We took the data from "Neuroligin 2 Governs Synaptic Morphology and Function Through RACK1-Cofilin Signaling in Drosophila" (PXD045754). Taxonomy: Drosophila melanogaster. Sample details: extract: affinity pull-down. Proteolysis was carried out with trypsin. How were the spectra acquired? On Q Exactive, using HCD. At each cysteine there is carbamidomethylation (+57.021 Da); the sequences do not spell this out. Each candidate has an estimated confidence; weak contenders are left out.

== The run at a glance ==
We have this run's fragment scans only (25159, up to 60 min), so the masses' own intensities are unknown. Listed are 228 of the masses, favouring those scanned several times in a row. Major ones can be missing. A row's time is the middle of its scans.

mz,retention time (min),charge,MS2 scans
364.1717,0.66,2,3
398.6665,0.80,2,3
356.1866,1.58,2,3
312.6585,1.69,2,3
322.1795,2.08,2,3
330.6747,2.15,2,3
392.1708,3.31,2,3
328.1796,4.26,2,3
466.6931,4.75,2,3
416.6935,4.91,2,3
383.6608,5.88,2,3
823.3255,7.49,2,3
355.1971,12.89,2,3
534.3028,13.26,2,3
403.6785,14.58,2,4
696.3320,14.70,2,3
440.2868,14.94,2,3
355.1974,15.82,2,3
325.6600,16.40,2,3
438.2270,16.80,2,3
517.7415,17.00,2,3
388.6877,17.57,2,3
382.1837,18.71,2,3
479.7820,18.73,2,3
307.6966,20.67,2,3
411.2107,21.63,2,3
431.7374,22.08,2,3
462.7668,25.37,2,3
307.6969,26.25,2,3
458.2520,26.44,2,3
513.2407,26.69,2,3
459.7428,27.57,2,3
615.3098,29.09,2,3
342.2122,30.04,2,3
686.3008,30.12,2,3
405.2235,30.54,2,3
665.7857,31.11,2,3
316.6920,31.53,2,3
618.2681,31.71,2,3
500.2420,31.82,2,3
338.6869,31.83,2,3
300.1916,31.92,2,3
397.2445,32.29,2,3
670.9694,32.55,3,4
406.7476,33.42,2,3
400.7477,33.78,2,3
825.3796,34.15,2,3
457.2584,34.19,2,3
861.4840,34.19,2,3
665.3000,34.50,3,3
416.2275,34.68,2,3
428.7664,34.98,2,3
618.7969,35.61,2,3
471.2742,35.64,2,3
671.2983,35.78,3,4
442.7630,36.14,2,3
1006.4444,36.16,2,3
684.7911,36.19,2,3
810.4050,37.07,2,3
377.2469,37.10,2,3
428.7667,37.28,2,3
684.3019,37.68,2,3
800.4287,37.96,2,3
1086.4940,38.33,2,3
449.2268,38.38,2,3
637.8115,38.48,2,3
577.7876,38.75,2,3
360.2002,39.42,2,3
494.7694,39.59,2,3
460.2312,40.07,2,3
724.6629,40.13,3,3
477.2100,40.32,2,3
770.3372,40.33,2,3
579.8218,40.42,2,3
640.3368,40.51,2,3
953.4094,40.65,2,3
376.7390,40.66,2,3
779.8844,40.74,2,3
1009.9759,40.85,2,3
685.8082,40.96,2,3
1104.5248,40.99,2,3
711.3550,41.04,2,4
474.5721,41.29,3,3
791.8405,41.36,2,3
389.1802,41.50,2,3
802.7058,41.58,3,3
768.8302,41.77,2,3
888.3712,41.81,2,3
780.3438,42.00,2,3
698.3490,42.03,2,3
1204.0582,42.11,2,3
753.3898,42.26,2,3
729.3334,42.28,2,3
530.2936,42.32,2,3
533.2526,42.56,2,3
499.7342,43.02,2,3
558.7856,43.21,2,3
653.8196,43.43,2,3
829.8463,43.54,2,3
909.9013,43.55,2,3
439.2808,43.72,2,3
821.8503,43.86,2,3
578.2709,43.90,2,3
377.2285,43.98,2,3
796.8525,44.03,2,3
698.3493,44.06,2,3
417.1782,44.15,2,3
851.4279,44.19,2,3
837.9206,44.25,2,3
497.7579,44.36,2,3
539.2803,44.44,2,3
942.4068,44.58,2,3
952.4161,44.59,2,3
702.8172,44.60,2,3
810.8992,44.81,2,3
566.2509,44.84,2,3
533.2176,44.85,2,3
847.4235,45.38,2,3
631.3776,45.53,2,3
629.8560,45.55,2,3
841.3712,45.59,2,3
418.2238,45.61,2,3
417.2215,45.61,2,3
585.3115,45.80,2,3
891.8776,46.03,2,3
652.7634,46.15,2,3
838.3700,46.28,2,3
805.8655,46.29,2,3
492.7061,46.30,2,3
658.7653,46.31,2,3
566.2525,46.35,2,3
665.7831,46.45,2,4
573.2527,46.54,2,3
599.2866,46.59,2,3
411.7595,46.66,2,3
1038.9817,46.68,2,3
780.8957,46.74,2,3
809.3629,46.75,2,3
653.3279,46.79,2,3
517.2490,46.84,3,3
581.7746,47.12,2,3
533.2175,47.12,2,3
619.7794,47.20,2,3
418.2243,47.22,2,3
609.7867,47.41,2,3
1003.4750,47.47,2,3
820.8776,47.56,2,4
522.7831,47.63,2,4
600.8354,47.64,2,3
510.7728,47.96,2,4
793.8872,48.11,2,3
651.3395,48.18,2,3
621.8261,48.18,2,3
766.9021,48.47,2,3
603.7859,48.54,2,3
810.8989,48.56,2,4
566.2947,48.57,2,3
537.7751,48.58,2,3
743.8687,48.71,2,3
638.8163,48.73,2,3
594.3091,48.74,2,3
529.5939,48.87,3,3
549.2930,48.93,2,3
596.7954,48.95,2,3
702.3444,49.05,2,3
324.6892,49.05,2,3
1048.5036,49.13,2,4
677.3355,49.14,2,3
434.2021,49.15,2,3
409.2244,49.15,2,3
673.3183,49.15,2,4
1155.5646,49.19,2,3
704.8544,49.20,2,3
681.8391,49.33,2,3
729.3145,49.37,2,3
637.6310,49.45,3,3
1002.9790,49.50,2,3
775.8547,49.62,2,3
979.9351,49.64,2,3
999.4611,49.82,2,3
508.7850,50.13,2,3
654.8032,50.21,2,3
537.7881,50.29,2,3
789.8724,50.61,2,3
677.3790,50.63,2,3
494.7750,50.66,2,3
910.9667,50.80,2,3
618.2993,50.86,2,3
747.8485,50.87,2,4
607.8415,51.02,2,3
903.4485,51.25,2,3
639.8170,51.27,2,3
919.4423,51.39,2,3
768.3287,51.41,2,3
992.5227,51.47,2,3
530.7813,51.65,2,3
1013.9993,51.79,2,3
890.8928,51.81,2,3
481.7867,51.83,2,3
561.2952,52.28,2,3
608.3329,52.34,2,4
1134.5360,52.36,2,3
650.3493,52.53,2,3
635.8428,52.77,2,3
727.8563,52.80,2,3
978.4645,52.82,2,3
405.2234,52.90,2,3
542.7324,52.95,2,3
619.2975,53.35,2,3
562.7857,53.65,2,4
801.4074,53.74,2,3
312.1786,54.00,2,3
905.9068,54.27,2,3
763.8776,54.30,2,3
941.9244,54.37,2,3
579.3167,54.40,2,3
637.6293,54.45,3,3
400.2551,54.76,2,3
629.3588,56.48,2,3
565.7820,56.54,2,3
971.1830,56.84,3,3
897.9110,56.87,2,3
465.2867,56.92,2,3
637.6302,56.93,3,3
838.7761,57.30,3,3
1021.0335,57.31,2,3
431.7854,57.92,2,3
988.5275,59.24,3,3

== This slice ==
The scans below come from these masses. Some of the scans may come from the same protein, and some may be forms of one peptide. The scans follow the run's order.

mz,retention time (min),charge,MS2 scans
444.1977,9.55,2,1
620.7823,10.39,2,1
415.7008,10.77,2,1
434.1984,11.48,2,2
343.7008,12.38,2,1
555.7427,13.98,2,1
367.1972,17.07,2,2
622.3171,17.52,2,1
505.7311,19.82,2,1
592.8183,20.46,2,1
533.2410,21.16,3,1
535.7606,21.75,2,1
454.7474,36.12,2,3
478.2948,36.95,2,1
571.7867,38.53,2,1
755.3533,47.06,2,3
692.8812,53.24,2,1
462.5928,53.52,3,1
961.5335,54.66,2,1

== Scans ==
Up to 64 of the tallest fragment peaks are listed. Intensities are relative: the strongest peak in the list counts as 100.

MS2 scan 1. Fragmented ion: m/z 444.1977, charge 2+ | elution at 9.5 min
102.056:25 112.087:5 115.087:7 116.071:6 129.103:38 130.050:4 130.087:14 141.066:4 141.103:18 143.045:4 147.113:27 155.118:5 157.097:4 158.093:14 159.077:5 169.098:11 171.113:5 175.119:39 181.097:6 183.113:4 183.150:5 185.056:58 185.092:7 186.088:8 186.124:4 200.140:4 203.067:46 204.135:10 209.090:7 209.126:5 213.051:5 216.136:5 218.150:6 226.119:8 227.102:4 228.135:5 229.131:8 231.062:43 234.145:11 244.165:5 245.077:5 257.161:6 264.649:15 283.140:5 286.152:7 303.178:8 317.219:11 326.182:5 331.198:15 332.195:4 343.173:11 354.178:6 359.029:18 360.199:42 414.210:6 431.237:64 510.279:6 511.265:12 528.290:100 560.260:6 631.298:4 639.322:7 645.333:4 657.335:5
Fragment assignments: 175.12 = y1+ +R, 303.18 = y3+ +GA, 360.20 = y4+ +G, 431.24 = y5+ +A, 528.29 = y6+ +P, 264.65 = y6++, 657.34 = y7+ +E, 231.06 = b2+ +DD, 158.09 = y1-NH3+, 229.13 = y2-NH3+, 286.15 = y3-NH3+, 343.17 = y4-NH3+, 414.21 = y5-NH3+, 511.27 = y6-NH3+, 639.32 = y7-H2O+, 213.05 = b2-H2O+, 203.07 = a2+, 141.10 = internal PA-CO, 169.10 = internal PA, 186.09 = internal AGG, 226.12 = internal PAG, 227.10 = internal EP, 245.08 = internal DE, 283.14 = internal PAGG, 354.18 = internal PAGGA, 102.06 = imm. E, 112.09 = imm. R-NH3
Possible sequences:
- DDEPAGGAR (0.99)
Protein: Delta-1-pyrroline-5-carboxylate synthase (P5CS, Q9VNW6)

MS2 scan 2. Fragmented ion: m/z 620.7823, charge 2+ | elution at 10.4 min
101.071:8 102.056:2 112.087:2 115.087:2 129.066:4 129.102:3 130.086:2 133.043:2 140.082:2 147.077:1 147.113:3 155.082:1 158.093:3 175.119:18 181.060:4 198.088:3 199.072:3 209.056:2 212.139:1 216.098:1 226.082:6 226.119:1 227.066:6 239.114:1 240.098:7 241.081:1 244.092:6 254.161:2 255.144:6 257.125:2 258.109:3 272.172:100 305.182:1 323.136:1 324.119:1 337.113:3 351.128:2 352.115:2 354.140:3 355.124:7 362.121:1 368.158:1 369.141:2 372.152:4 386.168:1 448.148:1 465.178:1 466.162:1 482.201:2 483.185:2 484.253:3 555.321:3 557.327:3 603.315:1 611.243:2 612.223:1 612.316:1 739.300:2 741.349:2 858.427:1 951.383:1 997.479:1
Fragment assignments: 175.12 = y1+ +R, 272.17 = y2+ +P, 484.25 = y4+ +PD, 612.32 = y5+ +Q, 741.35 = y6+ +E, 997.48 = y8+ +QQ, 244.09 = b2+ +QD, 372.15 = b3+ +Q, 158.09 = y1-NH3+, 254.16 = y2-H2O+, 255.14 = y2-NH3+, 226.08 = b2-H2O+, 227.07 = b2-NH3+, 354.14 = b3-H2O+, 355.12 = b3-NH3+, 482.20 = b4-H2O+, 483.19 = b4-NH3+, 611.24 = b5-H2O+, 612.22 = b5-NH3+, 739.30 = b6-H2O+, 951.38 = b8-H2O+, 101.07 = a1+, 216.10 = a2+, 226.12 = internal QP, 240.10 = internal QE-H2O, 257.13 = internal QQ, 258.11 = internal QE, 368.16 = internal QQE-H2O, 386.17 = internal QQE, 102.06 = imm. E, 112.09 = imm. R-NH3
Possible sequences:
- QDQQEQPDPR (0.99)
Protein: Z band alternatively spliced PDZ-motif protein 52, isoform V (Zasp52, G3JX32)

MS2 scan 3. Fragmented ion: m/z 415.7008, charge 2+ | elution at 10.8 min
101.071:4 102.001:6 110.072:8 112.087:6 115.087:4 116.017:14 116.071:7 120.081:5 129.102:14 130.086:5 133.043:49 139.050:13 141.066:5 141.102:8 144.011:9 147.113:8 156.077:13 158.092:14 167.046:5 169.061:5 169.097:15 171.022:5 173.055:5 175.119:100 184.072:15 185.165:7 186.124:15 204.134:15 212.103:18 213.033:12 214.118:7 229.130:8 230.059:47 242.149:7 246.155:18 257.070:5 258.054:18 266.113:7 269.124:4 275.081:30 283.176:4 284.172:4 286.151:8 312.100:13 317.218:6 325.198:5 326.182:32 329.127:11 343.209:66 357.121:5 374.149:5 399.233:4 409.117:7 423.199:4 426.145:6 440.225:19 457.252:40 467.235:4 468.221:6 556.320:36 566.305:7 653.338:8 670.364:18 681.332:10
Fragment assignments: 175.12 = y1+ +R, 246.16 = y2+ +A, 343.21 = y3+ +P, 457.25 = y4+ +N, 229.13 = y4++, 556.32 = y5+ +V, 670.36 = y6+ +N, 275.08 = b2+ +CN, 374.15 = b3+ +V, 158.09 = y1-NH3+, 325.20 = y3-H2O+, 326.18 = y3-NH3+, 440.23 = y4-NH3+, 653.34 = y6-NH3+, 257.07 = b2-H2O+, 258.05 = b2-NH3+, 357.12 = b3-NH3+, 133.04 = a1+, 141.10 = internal PA-CO, 169.10 = internal PA, 186.12 = internal NV-CO, 212.10 = internal NP, 214.12 = internal NV, 112.09 = imm. R-NH3
Possible sequences:
- CNVNPAR (0.99)
Protein: Large ribosomal subunit protein uL13 (RpL13A, Q9VNE9)

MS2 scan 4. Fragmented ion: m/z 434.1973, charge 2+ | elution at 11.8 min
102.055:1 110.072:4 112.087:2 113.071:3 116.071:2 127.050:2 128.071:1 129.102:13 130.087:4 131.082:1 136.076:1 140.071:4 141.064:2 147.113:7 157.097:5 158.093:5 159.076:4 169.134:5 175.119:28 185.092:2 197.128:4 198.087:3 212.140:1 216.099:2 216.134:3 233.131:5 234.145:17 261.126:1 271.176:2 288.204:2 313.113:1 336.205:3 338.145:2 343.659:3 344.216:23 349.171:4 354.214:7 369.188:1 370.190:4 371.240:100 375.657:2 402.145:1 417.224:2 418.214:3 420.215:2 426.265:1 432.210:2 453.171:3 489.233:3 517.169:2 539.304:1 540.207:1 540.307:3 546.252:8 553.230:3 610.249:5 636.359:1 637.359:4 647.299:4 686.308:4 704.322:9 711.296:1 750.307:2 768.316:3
Fragment assignments: 147.11 = y1+ +K, 234.15 = y2+ +S, 349.17 = y3+ +D, 553.23 = y5+ +GM[Oxidation], 610.25 = y6+ +G, 711.30 = y7+ +T, 768.32 = y8+ +G, 157.10 = b2+ +VG, 130.09 = y1-NH3+, 216.13 = y2-H2O+, 432.21 = y4-CH4SO+, 489.23 = y5-CH4SO+, 546.25 = y6-CH4SO+, 647.30 = y7-CH4SO+, 704.32 = y8-CH4SO+, 750.31 = y8-H2O+, 375.66 = y8-H2O++, 129.10 = a2+
Possible sequences:
- VGTGGM[Oxidation]DSK (0.99)
Protein: Delta-1-pyrroline-5-carboxylate synthase (P5CS, Q9VNW6)

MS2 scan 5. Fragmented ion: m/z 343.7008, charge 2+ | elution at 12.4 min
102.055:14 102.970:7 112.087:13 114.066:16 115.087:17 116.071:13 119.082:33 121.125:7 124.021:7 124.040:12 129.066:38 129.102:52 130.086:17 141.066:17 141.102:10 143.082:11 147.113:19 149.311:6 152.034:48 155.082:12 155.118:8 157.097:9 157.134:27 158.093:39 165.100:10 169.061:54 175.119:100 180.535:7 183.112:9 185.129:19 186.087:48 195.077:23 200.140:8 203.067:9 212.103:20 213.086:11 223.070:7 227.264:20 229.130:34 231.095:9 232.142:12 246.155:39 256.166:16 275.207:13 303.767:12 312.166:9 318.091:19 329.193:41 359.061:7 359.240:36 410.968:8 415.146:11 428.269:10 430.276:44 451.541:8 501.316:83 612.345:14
Fragment assignments: 175.12 = y1+ +R, 246.16 = y2+ +A, 359.24 = y3+ +L, 430.28 = y4+ +A, 501.32 = y5+ +A, 186.09 = b2+ +GQ, 612.35 = y6-NH3+, 169.06 = b2-NH3+, 158.09 = a2+, 229.13 = a3+, 115.09 = internal AA-CO, 143.08 = internal AA, 157.13 = internal AL-CO, 185.13 = internal AL, 256.17 = internal AAL, 112.09 = imm. R-NH3
Possible sequences:
- GQAALAR (0.95)
Protein: Large ribosomal subunit protein uL13 (RpL13A, Q9VNE9)

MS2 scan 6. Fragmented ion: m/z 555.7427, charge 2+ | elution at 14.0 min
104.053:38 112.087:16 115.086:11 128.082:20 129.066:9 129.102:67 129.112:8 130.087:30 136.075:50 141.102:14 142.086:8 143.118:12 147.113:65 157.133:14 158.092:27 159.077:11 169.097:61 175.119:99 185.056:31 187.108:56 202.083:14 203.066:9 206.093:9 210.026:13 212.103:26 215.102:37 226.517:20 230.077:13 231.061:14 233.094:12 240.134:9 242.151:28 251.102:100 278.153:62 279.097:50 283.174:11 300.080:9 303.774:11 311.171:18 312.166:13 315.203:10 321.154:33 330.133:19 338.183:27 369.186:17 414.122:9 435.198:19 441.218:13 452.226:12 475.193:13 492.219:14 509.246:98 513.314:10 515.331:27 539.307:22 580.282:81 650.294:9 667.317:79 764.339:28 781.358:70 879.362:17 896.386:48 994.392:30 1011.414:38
Fragment assignments: 175.12 = y1+ +R, 338.18 = y2+ +Y, 452.23 = y3+ +N, 509.25 = y4+ +G, 580.28 = y5+ +A, 667.32 = y6+ +S, 781.36 = y7+ +N, 896.39 = y8+ +D, 1011.41 = y9+ +D, 215.10 = b2+ +VD, 330.13 = b3+ +D, 158.09 = y1-NH3+, 321.15 = y2-NH3+, 435.20 = y3-NH3+, 492.22 = y4-NH3+, 650.29 = y6-NH3+, 764.34 = y7-NH3+, 879.36 = y8-NH3+, 994.39 = y9-NH3+, 187.11 = a2+, 129.07 = internal AG, 159.08 = internal SA, 202.08 = internal NS, 203.07 = internal DD-CO, 230.08 = internal DN, 231.06 = internal DD, 112.09 = imm. R-NH3, 129.11 = imm. R, 136.08 = imm. Y
Possible sequences:
- VDDNSAGNYR (0.99)
Protein: Aminopeptidase (CG5839, Q8SWX4)

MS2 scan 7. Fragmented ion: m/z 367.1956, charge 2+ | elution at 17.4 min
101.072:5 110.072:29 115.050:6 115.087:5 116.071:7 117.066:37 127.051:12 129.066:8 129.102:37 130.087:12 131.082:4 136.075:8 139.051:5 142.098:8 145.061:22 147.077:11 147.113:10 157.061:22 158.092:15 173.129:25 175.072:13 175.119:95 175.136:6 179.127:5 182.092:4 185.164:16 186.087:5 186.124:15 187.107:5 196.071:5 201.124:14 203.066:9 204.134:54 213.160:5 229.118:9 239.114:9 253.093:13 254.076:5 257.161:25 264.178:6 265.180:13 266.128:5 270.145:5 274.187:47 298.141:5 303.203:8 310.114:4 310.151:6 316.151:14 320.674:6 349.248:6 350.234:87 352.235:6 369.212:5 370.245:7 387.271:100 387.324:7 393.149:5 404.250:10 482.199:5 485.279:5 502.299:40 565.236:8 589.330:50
Fragment assignments: 175.12 = y1+ +R, 274.19 = y2+ +V, 387.27 = y3+ +L, 502.30 = y4+ +D, 589.33 = y5+ +S, 145.06 = b2+ +GS, 158.09 = y1-NH3+, 257.16 = y2-NH3+, 370.25 = y3-NH3+, 127.05 = b2-H2O+, 117.07 = a2+, 147.08 = internal SS-CO, 157.06 = internal SS-H2O, 175.07 = internal SS, 185.16 = internal LV-CO, 201.12 = internal DL-CO, 203.07 = internal SD, 213.16 = internal LV, 229.12 = internal DL, 298.14 = internal SDL-H2O, 316.15 = internal SDL
Possible sequences:
- GSSDLVR (0.98)
Protein: Delta-1-pyrroline-5-carboxylate synthase (P5CS, Q9VNW6)

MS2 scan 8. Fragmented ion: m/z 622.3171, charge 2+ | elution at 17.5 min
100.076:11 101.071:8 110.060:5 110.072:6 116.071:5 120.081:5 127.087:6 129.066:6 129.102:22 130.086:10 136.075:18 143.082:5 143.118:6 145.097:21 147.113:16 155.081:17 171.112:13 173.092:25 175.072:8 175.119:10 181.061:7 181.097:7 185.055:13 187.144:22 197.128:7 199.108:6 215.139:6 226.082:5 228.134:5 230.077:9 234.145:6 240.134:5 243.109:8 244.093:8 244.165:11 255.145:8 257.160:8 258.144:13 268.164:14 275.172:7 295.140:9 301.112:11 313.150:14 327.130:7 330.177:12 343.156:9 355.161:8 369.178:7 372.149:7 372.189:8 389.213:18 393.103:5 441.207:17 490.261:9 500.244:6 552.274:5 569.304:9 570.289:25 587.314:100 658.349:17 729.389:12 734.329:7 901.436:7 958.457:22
Fragment assignments: 147.11 = y1+ +K, 275.17 = y2+ +Q, 389.21 = y3+ +N, 490.26 = y4+ +T, 587.31 = y5+ +P, 658.35 = y6+ +A, 729.39 = y7+ +A, 901.44 = y9+ +GD, 958.46 = y10+ +G, 173.09 = b2+ +AT, 129.10 = y1-H2O+, 130.09 = y1-NH3+, 257.16 = y2-H2O+, 258.14 = y2-NH3+, 372.19 = y3-NH3+, 569.30 = y5-H2O+, 570.29 = y5-NH3+, 155.08 = b2-H2O+, 268.16 = b3-H2O+, 145.10 = a2+, 143.08 = internal AA, 143.12 = internal LG-CO, 171.11 = internal LG, 181.10 = internal PT-H2O, 187.14 = internal TL-CO, 197.13 = internal TL-H2O, 199.11 = internal PT, 215.14 = internal TL, 228.13 = internal LGG, 230.08 = internal GGD, 240.13 = internal AAP, 243.11 = internal NQ, 244.09 = internal GDA, 295.14 = internal PTN-H2O, 301.11 = internal GGDA, 313.15 = internal PTN, 355.16 = internal DAAP, 441.21 = internal PTNQ, 101.07 = imm. Q
Possible sequences:
- ATLGGDAAPTNQK (0.99)
Protein: histidine--tRNA ligase (HisRS, Q8IQX8)

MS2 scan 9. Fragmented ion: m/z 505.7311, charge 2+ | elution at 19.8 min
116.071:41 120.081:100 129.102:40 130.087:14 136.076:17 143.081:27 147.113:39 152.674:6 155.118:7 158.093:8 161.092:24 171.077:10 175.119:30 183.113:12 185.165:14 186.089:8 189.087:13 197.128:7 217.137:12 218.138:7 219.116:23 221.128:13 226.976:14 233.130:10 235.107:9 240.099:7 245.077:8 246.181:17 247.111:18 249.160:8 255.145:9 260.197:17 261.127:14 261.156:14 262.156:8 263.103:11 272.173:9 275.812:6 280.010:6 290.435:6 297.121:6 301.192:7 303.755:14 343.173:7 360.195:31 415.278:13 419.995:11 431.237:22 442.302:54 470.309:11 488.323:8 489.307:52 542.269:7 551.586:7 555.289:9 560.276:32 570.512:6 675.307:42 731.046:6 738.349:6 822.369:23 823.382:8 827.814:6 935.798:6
Fragment assignments: 175.12 = y1+ +R, 360.20 = y3+ +NA, 431.24 = y4+ +A, 560.28 = y5+ +E, 675.31 = y6+ +D, 822.37 = y7+ +F, 189.09 = b2+ +ST, 158.09 = y1-NH3+, 343.17 = y3-NH3+, 542.27 = y5-H2O+, 171.08 = b2-H2O+, 161.09 = a2+, 120.08 = imm. F
Possible sequences:
- STFDEANAR (0.99)
Protein: Menage a trois, isoform C (metro, B7YZF0)

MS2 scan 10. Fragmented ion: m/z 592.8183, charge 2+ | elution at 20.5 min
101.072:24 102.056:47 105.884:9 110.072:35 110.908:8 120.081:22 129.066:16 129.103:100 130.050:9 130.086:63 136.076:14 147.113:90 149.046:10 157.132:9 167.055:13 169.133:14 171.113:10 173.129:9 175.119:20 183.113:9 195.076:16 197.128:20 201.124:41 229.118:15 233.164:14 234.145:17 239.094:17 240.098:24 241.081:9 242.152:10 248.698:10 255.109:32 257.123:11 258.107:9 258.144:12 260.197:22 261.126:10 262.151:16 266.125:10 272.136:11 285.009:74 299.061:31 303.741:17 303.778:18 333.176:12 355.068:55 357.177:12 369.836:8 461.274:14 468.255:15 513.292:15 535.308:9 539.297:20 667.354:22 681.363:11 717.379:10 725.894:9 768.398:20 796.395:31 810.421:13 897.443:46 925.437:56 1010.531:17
Fragment assignments: 147.11 = y1+ +K, 260.20 = y2+ +L, 717.38 = y6+, 535.31 = y9++ +RPV, 272.14 = b2+ +DR, 468.26 = b4+ +PV, 539.30 = b5+ +A, 667.35 = b6+ +Q, 796.40 = b7+ +E, 925.44 = b8+ +E, 129.10 = y1-H2O+, 130.09 = y1-NH3+, 255.11 = b2-NH3+, 768.40 = a7+, 897.44 = a8+, 101.07 = imm. Q, 102.06 = imm. E
Possible sequences:
- DRPVAQEELK (0.99)
Protein: RE66124p (CG13657, Q8SZQ8)

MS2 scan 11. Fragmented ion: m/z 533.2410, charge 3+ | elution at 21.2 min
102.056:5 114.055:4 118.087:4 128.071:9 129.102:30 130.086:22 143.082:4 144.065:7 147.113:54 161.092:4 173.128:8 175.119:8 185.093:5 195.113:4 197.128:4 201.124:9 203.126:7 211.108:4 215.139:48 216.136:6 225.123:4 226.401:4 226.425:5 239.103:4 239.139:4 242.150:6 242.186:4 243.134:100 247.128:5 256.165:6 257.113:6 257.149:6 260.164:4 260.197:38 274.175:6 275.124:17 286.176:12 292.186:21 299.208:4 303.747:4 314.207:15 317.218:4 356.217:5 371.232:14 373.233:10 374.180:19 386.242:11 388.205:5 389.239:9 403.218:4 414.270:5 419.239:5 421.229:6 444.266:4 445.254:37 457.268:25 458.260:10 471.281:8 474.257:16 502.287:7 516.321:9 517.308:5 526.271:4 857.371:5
Fragment assignments: 175.12 = y1+ +R, 195.11 = y3++ +VD, 526.27 = y4+ +H, 857.37 = y7+ +TDD, 201.12 = b2+ +VT, 173.13 = a2+
Possible sequences:
- VTPNDDVTDDHVDR (0.90)
Protein: Eye-specific diacylglycerol kinase (rdgA, Q09103)

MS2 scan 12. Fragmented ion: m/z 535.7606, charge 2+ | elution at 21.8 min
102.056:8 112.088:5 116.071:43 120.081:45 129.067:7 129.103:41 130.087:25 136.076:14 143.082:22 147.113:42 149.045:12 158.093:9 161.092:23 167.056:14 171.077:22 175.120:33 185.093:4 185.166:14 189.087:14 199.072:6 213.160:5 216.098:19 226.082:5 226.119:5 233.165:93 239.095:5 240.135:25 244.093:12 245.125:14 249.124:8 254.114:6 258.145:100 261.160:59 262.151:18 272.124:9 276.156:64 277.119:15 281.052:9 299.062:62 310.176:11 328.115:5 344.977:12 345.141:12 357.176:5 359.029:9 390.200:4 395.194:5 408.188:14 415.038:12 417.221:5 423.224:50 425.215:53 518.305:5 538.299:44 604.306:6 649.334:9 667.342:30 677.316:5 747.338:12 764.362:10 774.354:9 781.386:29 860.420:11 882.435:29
Fragment assignments: 175.12 = y1+ +R, 262.15 = y2+ +S, 425.22 = y3+ +Y, 538.30 = y4+ +I, 667.34 = y5+ +E, 781.39 = y6+ +N, 882.44 = y7+ +T, 189.09 = b2+ +ST, 158.09 = y1-NH3+, 245.13 = y2-NH3+, 408.19 = y3-NH3+, 649.33 = y5-H2O+, 764.36 = y6-NH3+, 171.08 = b2-H2O+, 272.12 = b3-H2O+, 161.09 = a2+, 345.14 = internal TNE, 357.18 = internal NEI, 102.06 = imm. E, 112.09 = imm. R-NH3, 136.08 = imm. Y
Possible sequences:
- STTNEIYSR (0.99)
Protein: Aminopeptidase (CG5839, Q8SWX4)

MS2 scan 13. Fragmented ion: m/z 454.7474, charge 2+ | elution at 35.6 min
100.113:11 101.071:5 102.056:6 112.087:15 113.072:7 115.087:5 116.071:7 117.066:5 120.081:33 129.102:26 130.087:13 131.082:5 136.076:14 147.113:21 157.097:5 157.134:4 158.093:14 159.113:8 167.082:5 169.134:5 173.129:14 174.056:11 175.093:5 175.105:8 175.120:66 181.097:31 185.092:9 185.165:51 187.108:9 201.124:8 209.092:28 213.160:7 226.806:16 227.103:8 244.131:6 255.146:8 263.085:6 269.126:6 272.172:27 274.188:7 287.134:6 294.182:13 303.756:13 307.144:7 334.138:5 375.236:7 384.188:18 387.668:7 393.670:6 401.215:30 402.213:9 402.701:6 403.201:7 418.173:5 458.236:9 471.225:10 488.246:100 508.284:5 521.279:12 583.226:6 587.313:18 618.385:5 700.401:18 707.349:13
Fragment assignments: 175.12 = y1+ +R, 401.22 = y3+ +PE, 488.25 = y4+ +S, 587.31 = y5+ +V, 700.40 = y6+ +L, 209.09 = b2+ +[Gln->pyro-Glu]-QP, 508.28 = b5+ +LVS, 158.09 = y1-NH3+, 287.13 = y2-NH3+, 384.19 = y3-NH3+, 471.23 = y4-NH3+, 181.10 = a2+, 294.18 = a3+, 157.10 = internal SP-CO, 159.11 = internal VS-CO, 167.08 = internal SP-H2O, 185.09 = internal SP, 185.17 = internal LV-CO, 187.11 = internal VS, 213.16 = internal LV, 227.10 = internal PE, 101.07 = imm. Q, 102.06 = imm. E, 112.09 = imm. R-NH3
Possible sequences:
- [Gln->pyro-Glu]-QPLVSPER (0.98)
Protein: Delta-1-pyrroline-5-carboxylate synthase (P5CS, Q9VNW6)

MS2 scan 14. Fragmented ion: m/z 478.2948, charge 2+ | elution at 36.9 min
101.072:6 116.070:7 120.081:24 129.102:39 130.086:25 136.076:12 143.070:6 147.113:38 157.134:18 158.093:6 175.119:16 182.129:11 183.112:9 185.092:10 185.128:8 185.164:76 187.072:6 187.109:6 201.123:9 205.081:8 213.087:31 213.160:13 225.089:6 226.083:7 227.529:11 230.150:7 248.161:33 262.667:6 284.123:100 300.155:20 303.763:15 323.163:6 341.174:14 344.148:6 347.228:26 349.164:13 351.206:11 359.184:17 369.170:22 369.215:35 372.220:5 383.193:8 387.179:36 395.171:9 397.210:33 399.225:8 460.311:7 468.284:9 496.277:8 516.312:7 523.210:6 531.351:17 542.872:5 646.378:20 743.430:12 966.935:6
Fragment assignments: 147.11 = y1+ +K, 248.16 = y2+ +T, 347.23 = y3+ +V, 460.31 = y4+ +I, 531.35 = y5+ +A, 646.38 = y6+ +D, 743.43 = y7+ +P, 372.22 = y7++, 213.16 = b2+ +LV, 496.28 = b5+ +PDA, 129.10 = y1-H2O+, 130.09 = y1-NH3+, 230.15 = y2-H2O+, 185.16 = a2+, 468.28 = a5+, 284.12 = internal PDA, 300.16 = internal DAI, 383.19 = internal VPDA, 397.21 = internal PDAI, 399.23 = internal DAIV
Possible sequences:
- LVPDAIVTK (0.99)
Protein: GTP:AMP phosphotransferase, mitochondrial (Ak3, Q9VGU6)

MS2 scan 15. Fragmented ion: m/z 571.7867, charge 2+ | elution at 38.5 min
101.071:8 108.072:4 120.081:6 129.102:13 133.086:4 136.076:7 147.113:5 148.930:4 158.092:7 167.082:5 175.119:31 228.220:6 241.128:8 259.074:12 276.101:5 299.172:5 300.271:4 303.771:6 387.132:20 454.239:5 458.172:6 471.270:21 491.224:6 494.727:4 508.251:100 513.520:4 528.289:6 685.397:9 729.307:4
Fragment assignments: 175.12 = y1+ +R, 471.27 = y4+ +PAQ, 685.40 = y6+ +LT, 259.07 = b2+ +[Gln->pyro-Glu]-QM[Oxidation], 387.13 = b3+ +Q, 458.17 = b4+ +A, 158.09 = y1-NH3+, 454.24 = y4-NH3+, 101.07 = imm. Q
Possible sequences:
- [Gln->pyro-Glu]-QM[Oxidation]QALTPAQR (0.99)
Protein: Delta-1-pyrroline-5-carboxylate synthase (P5CS, Q9VNW6)

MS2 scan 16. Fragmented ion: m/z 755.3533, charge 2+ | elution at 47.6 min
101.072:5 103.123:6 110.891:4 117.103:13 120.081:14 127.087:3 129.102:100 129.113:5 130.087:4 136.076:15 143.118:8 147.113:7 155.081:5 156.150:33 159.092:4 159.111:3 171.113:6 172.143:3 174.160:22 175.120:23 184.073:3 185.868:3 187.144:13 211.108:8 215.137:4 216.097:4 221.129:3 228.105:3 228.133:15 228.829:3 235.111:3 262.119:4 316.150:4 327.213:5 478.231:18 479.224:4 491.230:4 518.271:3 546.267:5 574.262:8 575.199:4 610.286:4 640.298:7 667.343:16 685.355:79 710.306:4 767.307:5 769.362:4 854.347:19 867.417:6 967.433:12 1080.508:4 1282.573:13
Fragment assignments: 175.12 = y1+ +R, 478.23 = y4+ +STD, 767.31 = y7+ +SSD, 854.35 = y8+ +S, 967.43 = y9+ +L, 1080.51 = y10+ +L, 1282.57 = y12+ +SD, 228.13 = b2+ +VQ, 211.11 = b2-NH3+, 316.15 = internal SDL, 101.07 = imm. Q, 129.11 = imm. R
Possible sequences:
- VQSDLLSSSDSTDR (0.99)
Protein: Aminopeptidase (CG5839, Q8SWX4)

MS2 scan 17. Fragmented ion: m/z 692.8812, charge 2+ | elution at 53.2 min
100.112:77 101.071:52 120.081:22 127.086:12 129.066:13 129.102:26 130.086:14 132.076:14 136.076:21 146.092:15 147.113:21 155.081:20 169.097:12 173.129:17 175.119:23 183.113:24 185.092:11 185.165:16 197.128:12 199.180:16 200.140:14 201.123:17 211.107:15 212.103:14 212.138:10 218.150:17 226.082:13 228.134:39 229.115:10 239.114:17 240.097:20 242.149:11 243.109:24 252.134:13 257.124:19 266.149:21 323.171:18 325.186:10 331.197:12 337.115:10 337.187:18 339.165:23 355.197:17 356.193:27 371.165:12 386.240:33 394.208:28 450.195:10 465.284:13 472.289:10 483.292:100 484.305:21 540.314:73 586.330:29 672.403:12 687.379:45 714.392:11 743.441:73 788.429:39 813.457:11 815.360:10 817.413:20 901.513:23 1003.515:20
Fragment assignments: 147.11 = y1+ +K, 218.15 = y2+ +A, 386.24 = y4+ +PA, 483.29 = y5+ +P, 540.31 = y6+ +G, 687.38 = y7+ +F, 788.43 = y8+ +T, 901.51 = y9+ +L, 228.13 = b2+ +LN, 356.19 = b3+ +Q, 129.10 = y1-H2O+, 130.09 = y1-NH3+, 201.12 = y2-NH3+, 211.11 = b2-NH3+, 339.17 = b3-NH3+, 200.14 = a2+, 252.13 = internal GPP, 266.15 = internal PPA, 323.17 = internal GPPA, 337.19 = internal PPAA, 371.17 = internal NQQ, 101.07 = imm. Q, 120.08 = imm. F
Possible sequences:
- LNQQLTFGPPAAK (0.99)
Protein: Delta-1-pyrroline-5-carboxylate synthase (P5CS, Q9VNW6)

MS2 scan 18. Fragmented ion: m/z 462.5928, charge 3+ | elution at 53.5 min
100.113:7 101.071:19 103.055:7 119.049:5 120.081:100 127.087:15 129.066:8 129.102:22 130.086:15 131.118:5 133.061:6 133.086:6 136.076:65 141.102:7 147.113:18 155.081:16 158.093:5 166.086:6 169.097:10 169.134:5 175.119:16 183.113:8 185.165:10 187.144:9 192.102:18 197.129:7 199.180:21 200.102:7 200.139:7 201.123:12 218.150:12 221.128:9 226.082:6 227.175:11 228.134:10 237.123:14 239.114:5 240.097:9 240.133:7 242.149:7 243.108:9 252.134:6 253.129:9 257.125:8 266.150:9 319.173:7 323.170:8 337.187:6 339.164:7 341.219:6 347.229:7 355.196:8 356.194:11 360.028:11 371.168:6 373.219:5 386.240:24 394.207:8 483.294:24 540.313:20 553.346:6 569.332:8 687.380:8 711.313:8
Fragment assignments: 147.11 = y1+ +K, 218.15 = y2+ +A, 386.24 = y4+ +PA, 483.29 = y5+ +P, 242.15 = y5++, 540.31 = y6+ +G, 687.38 = y7+ +F, 228.13 = b2+ +LN, 356.19 = b3+ +Q, 129.10 = y1-H2O+, 130.09 = y1-NH3+, 201.12 = y2-NH3+, 339.16 = b3-NH3+, 200.14 = a2+, 240.13 = internal PAA, 252.13 = internal GPP, 266.15 = internal PPA, 323.17 = internal GPPA, 337.19 = internal PPAA, 371.17 = internal NQQ, 101.07 = imm. Q, 120.08 = imm. F
Possible sequences:
- LNQQLTFGPPAAK picked at isotope +1 (0.99)
Protein: Delta-1-pyrroline-5-carboxylate synthase (P5CS, Q9VNW6)

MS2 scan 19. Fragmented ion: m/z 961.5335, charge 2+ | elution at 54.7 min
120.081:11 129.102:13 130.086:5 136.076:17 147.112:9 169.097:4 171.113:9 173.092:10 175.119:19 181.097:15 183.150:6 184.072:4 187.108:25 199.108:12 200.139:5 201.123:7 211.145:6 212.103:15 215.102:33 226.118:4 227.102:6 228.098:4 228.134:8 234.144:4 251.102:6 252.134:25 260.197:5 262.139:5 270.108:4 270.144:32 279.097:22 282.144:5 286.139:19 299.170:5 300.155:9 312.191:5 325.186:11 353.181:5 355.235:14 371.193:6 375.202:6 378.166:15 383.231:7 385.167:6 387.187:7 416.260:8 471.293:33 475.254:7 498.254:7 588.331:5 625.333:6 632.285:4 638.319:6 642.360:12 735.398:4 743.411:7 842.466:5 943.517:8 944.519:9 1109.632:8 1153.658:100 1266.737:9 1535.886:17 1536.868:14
Fragment assignments: 175.12 = y1+ +R, 416.26 = y3+ +LQ, 642.36 = y5+ +PE, 743.41 = y6+ +T, 842.47 = y7+ +V, 943.52 = y8+ +T, 1153.66 = y10+ +PL, 1266.74 = y11+ +I, 1535.89 = y14+ +PTA, 215.10 = b2+ +DV, 286.14 = b3+ +A, 387.19 = b4+ +T, 625.33 = y5-NH3+, 638.32 = b7-H2O+, 187.11 = a2+, 252.13 = internal ATP-H2O, 270.14 = internal ATP, 282.14 = internal TPT-H2O, 300.16 = internal TPT, 312.19 = internal PLT, 353.18 = internal ELQ-H2O, 371.19 = internal ELQ, 383.23 = internal PTAI, 944.52 = y8+ iso1
Possible sequences:
- DVATPTAIPLTVTPELQR (0.99)
Protein: Aminopeptidase (CG5839, Q8SWX4)

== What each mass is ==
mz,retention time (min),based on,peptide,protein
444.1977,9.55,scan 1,DDEPAGGAR,P5CS
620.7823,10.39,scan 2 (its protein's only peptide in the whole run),QDQQEQPDPR,Zasp52 (rests on one peptide)
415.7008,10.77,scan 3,CNVNPAR,RpL13A
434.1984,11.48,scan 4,VGTGGM[Oxidation]DSK,P5CS
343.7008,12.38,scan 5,GQAALAR,RpL13A
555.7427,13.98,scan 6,VDDNSAGNYR,Aminopeptidase (Q8SWX4)
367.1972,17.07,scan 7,GSSDLVR,P5CS
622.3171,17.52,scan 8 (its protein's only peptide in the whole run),ATLGGDAAPTNQK,HisRS (rests on one peptide)
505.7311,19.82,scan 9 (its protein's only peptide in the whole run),STFDEANAR,metro (rests on one peptide)
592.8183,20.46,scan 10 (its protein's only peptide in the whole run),DRPVAQEELK,RE66124p (Q8SZQ8) (rests on one peptide)
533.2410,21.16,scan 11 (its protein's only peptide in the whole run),VTPNDDVTDDHVDR,rdgA (rests on one peptide)
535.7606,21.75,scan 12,STTNEIYSR,Aminopeptidase (Q8SWX4)
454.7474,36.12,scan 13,[Gln->pyro-Glu]-QPLVSPER,P5CS
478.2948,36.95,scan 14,LVPDAIVTK,Ak3
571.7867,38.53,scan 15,[Gln->pyro-Glu]-QM[Oxidation]QALTPAQR,P5CS
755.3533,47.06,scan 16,VQSDLLSSSDSTDR,Aminopeptidase (Q8SWX4)
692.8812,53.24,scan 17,LNQQLTFGPPAAK,P5CS
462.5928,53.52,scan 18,LNQQLTFGPPAAK picked at isotope +1,P5CS
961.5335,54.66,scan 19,DVATPTAIPLTVTPELQR,Aminopeptidase (Q8SWX4)

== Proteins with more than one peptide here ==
- Scans 1, 4, 7, 13, 15, 17 and 18: 6 peptides of Delta-1-pyrroline-5-carboxylate synthase (P5CS, Q9VNW6). These scans cover residues 31-38, 217-225, 290-298, 361-370, 545-551 and 636-648 of its 776 residues.
- Scans 3 and 5: 2 peptides of Large ribosomal subunit protein uL13 (RpL13A, Q9VNE9). These scans cover residues 64-70 and 97-103 of its 205 residues.
- Scans 6, 12, 16 and 19: 4 peptides of Aminopeptidase (CG5839, Q8SWX4). These scans cover residues 48-57, 117-134 and 768-790 of its 961 residues.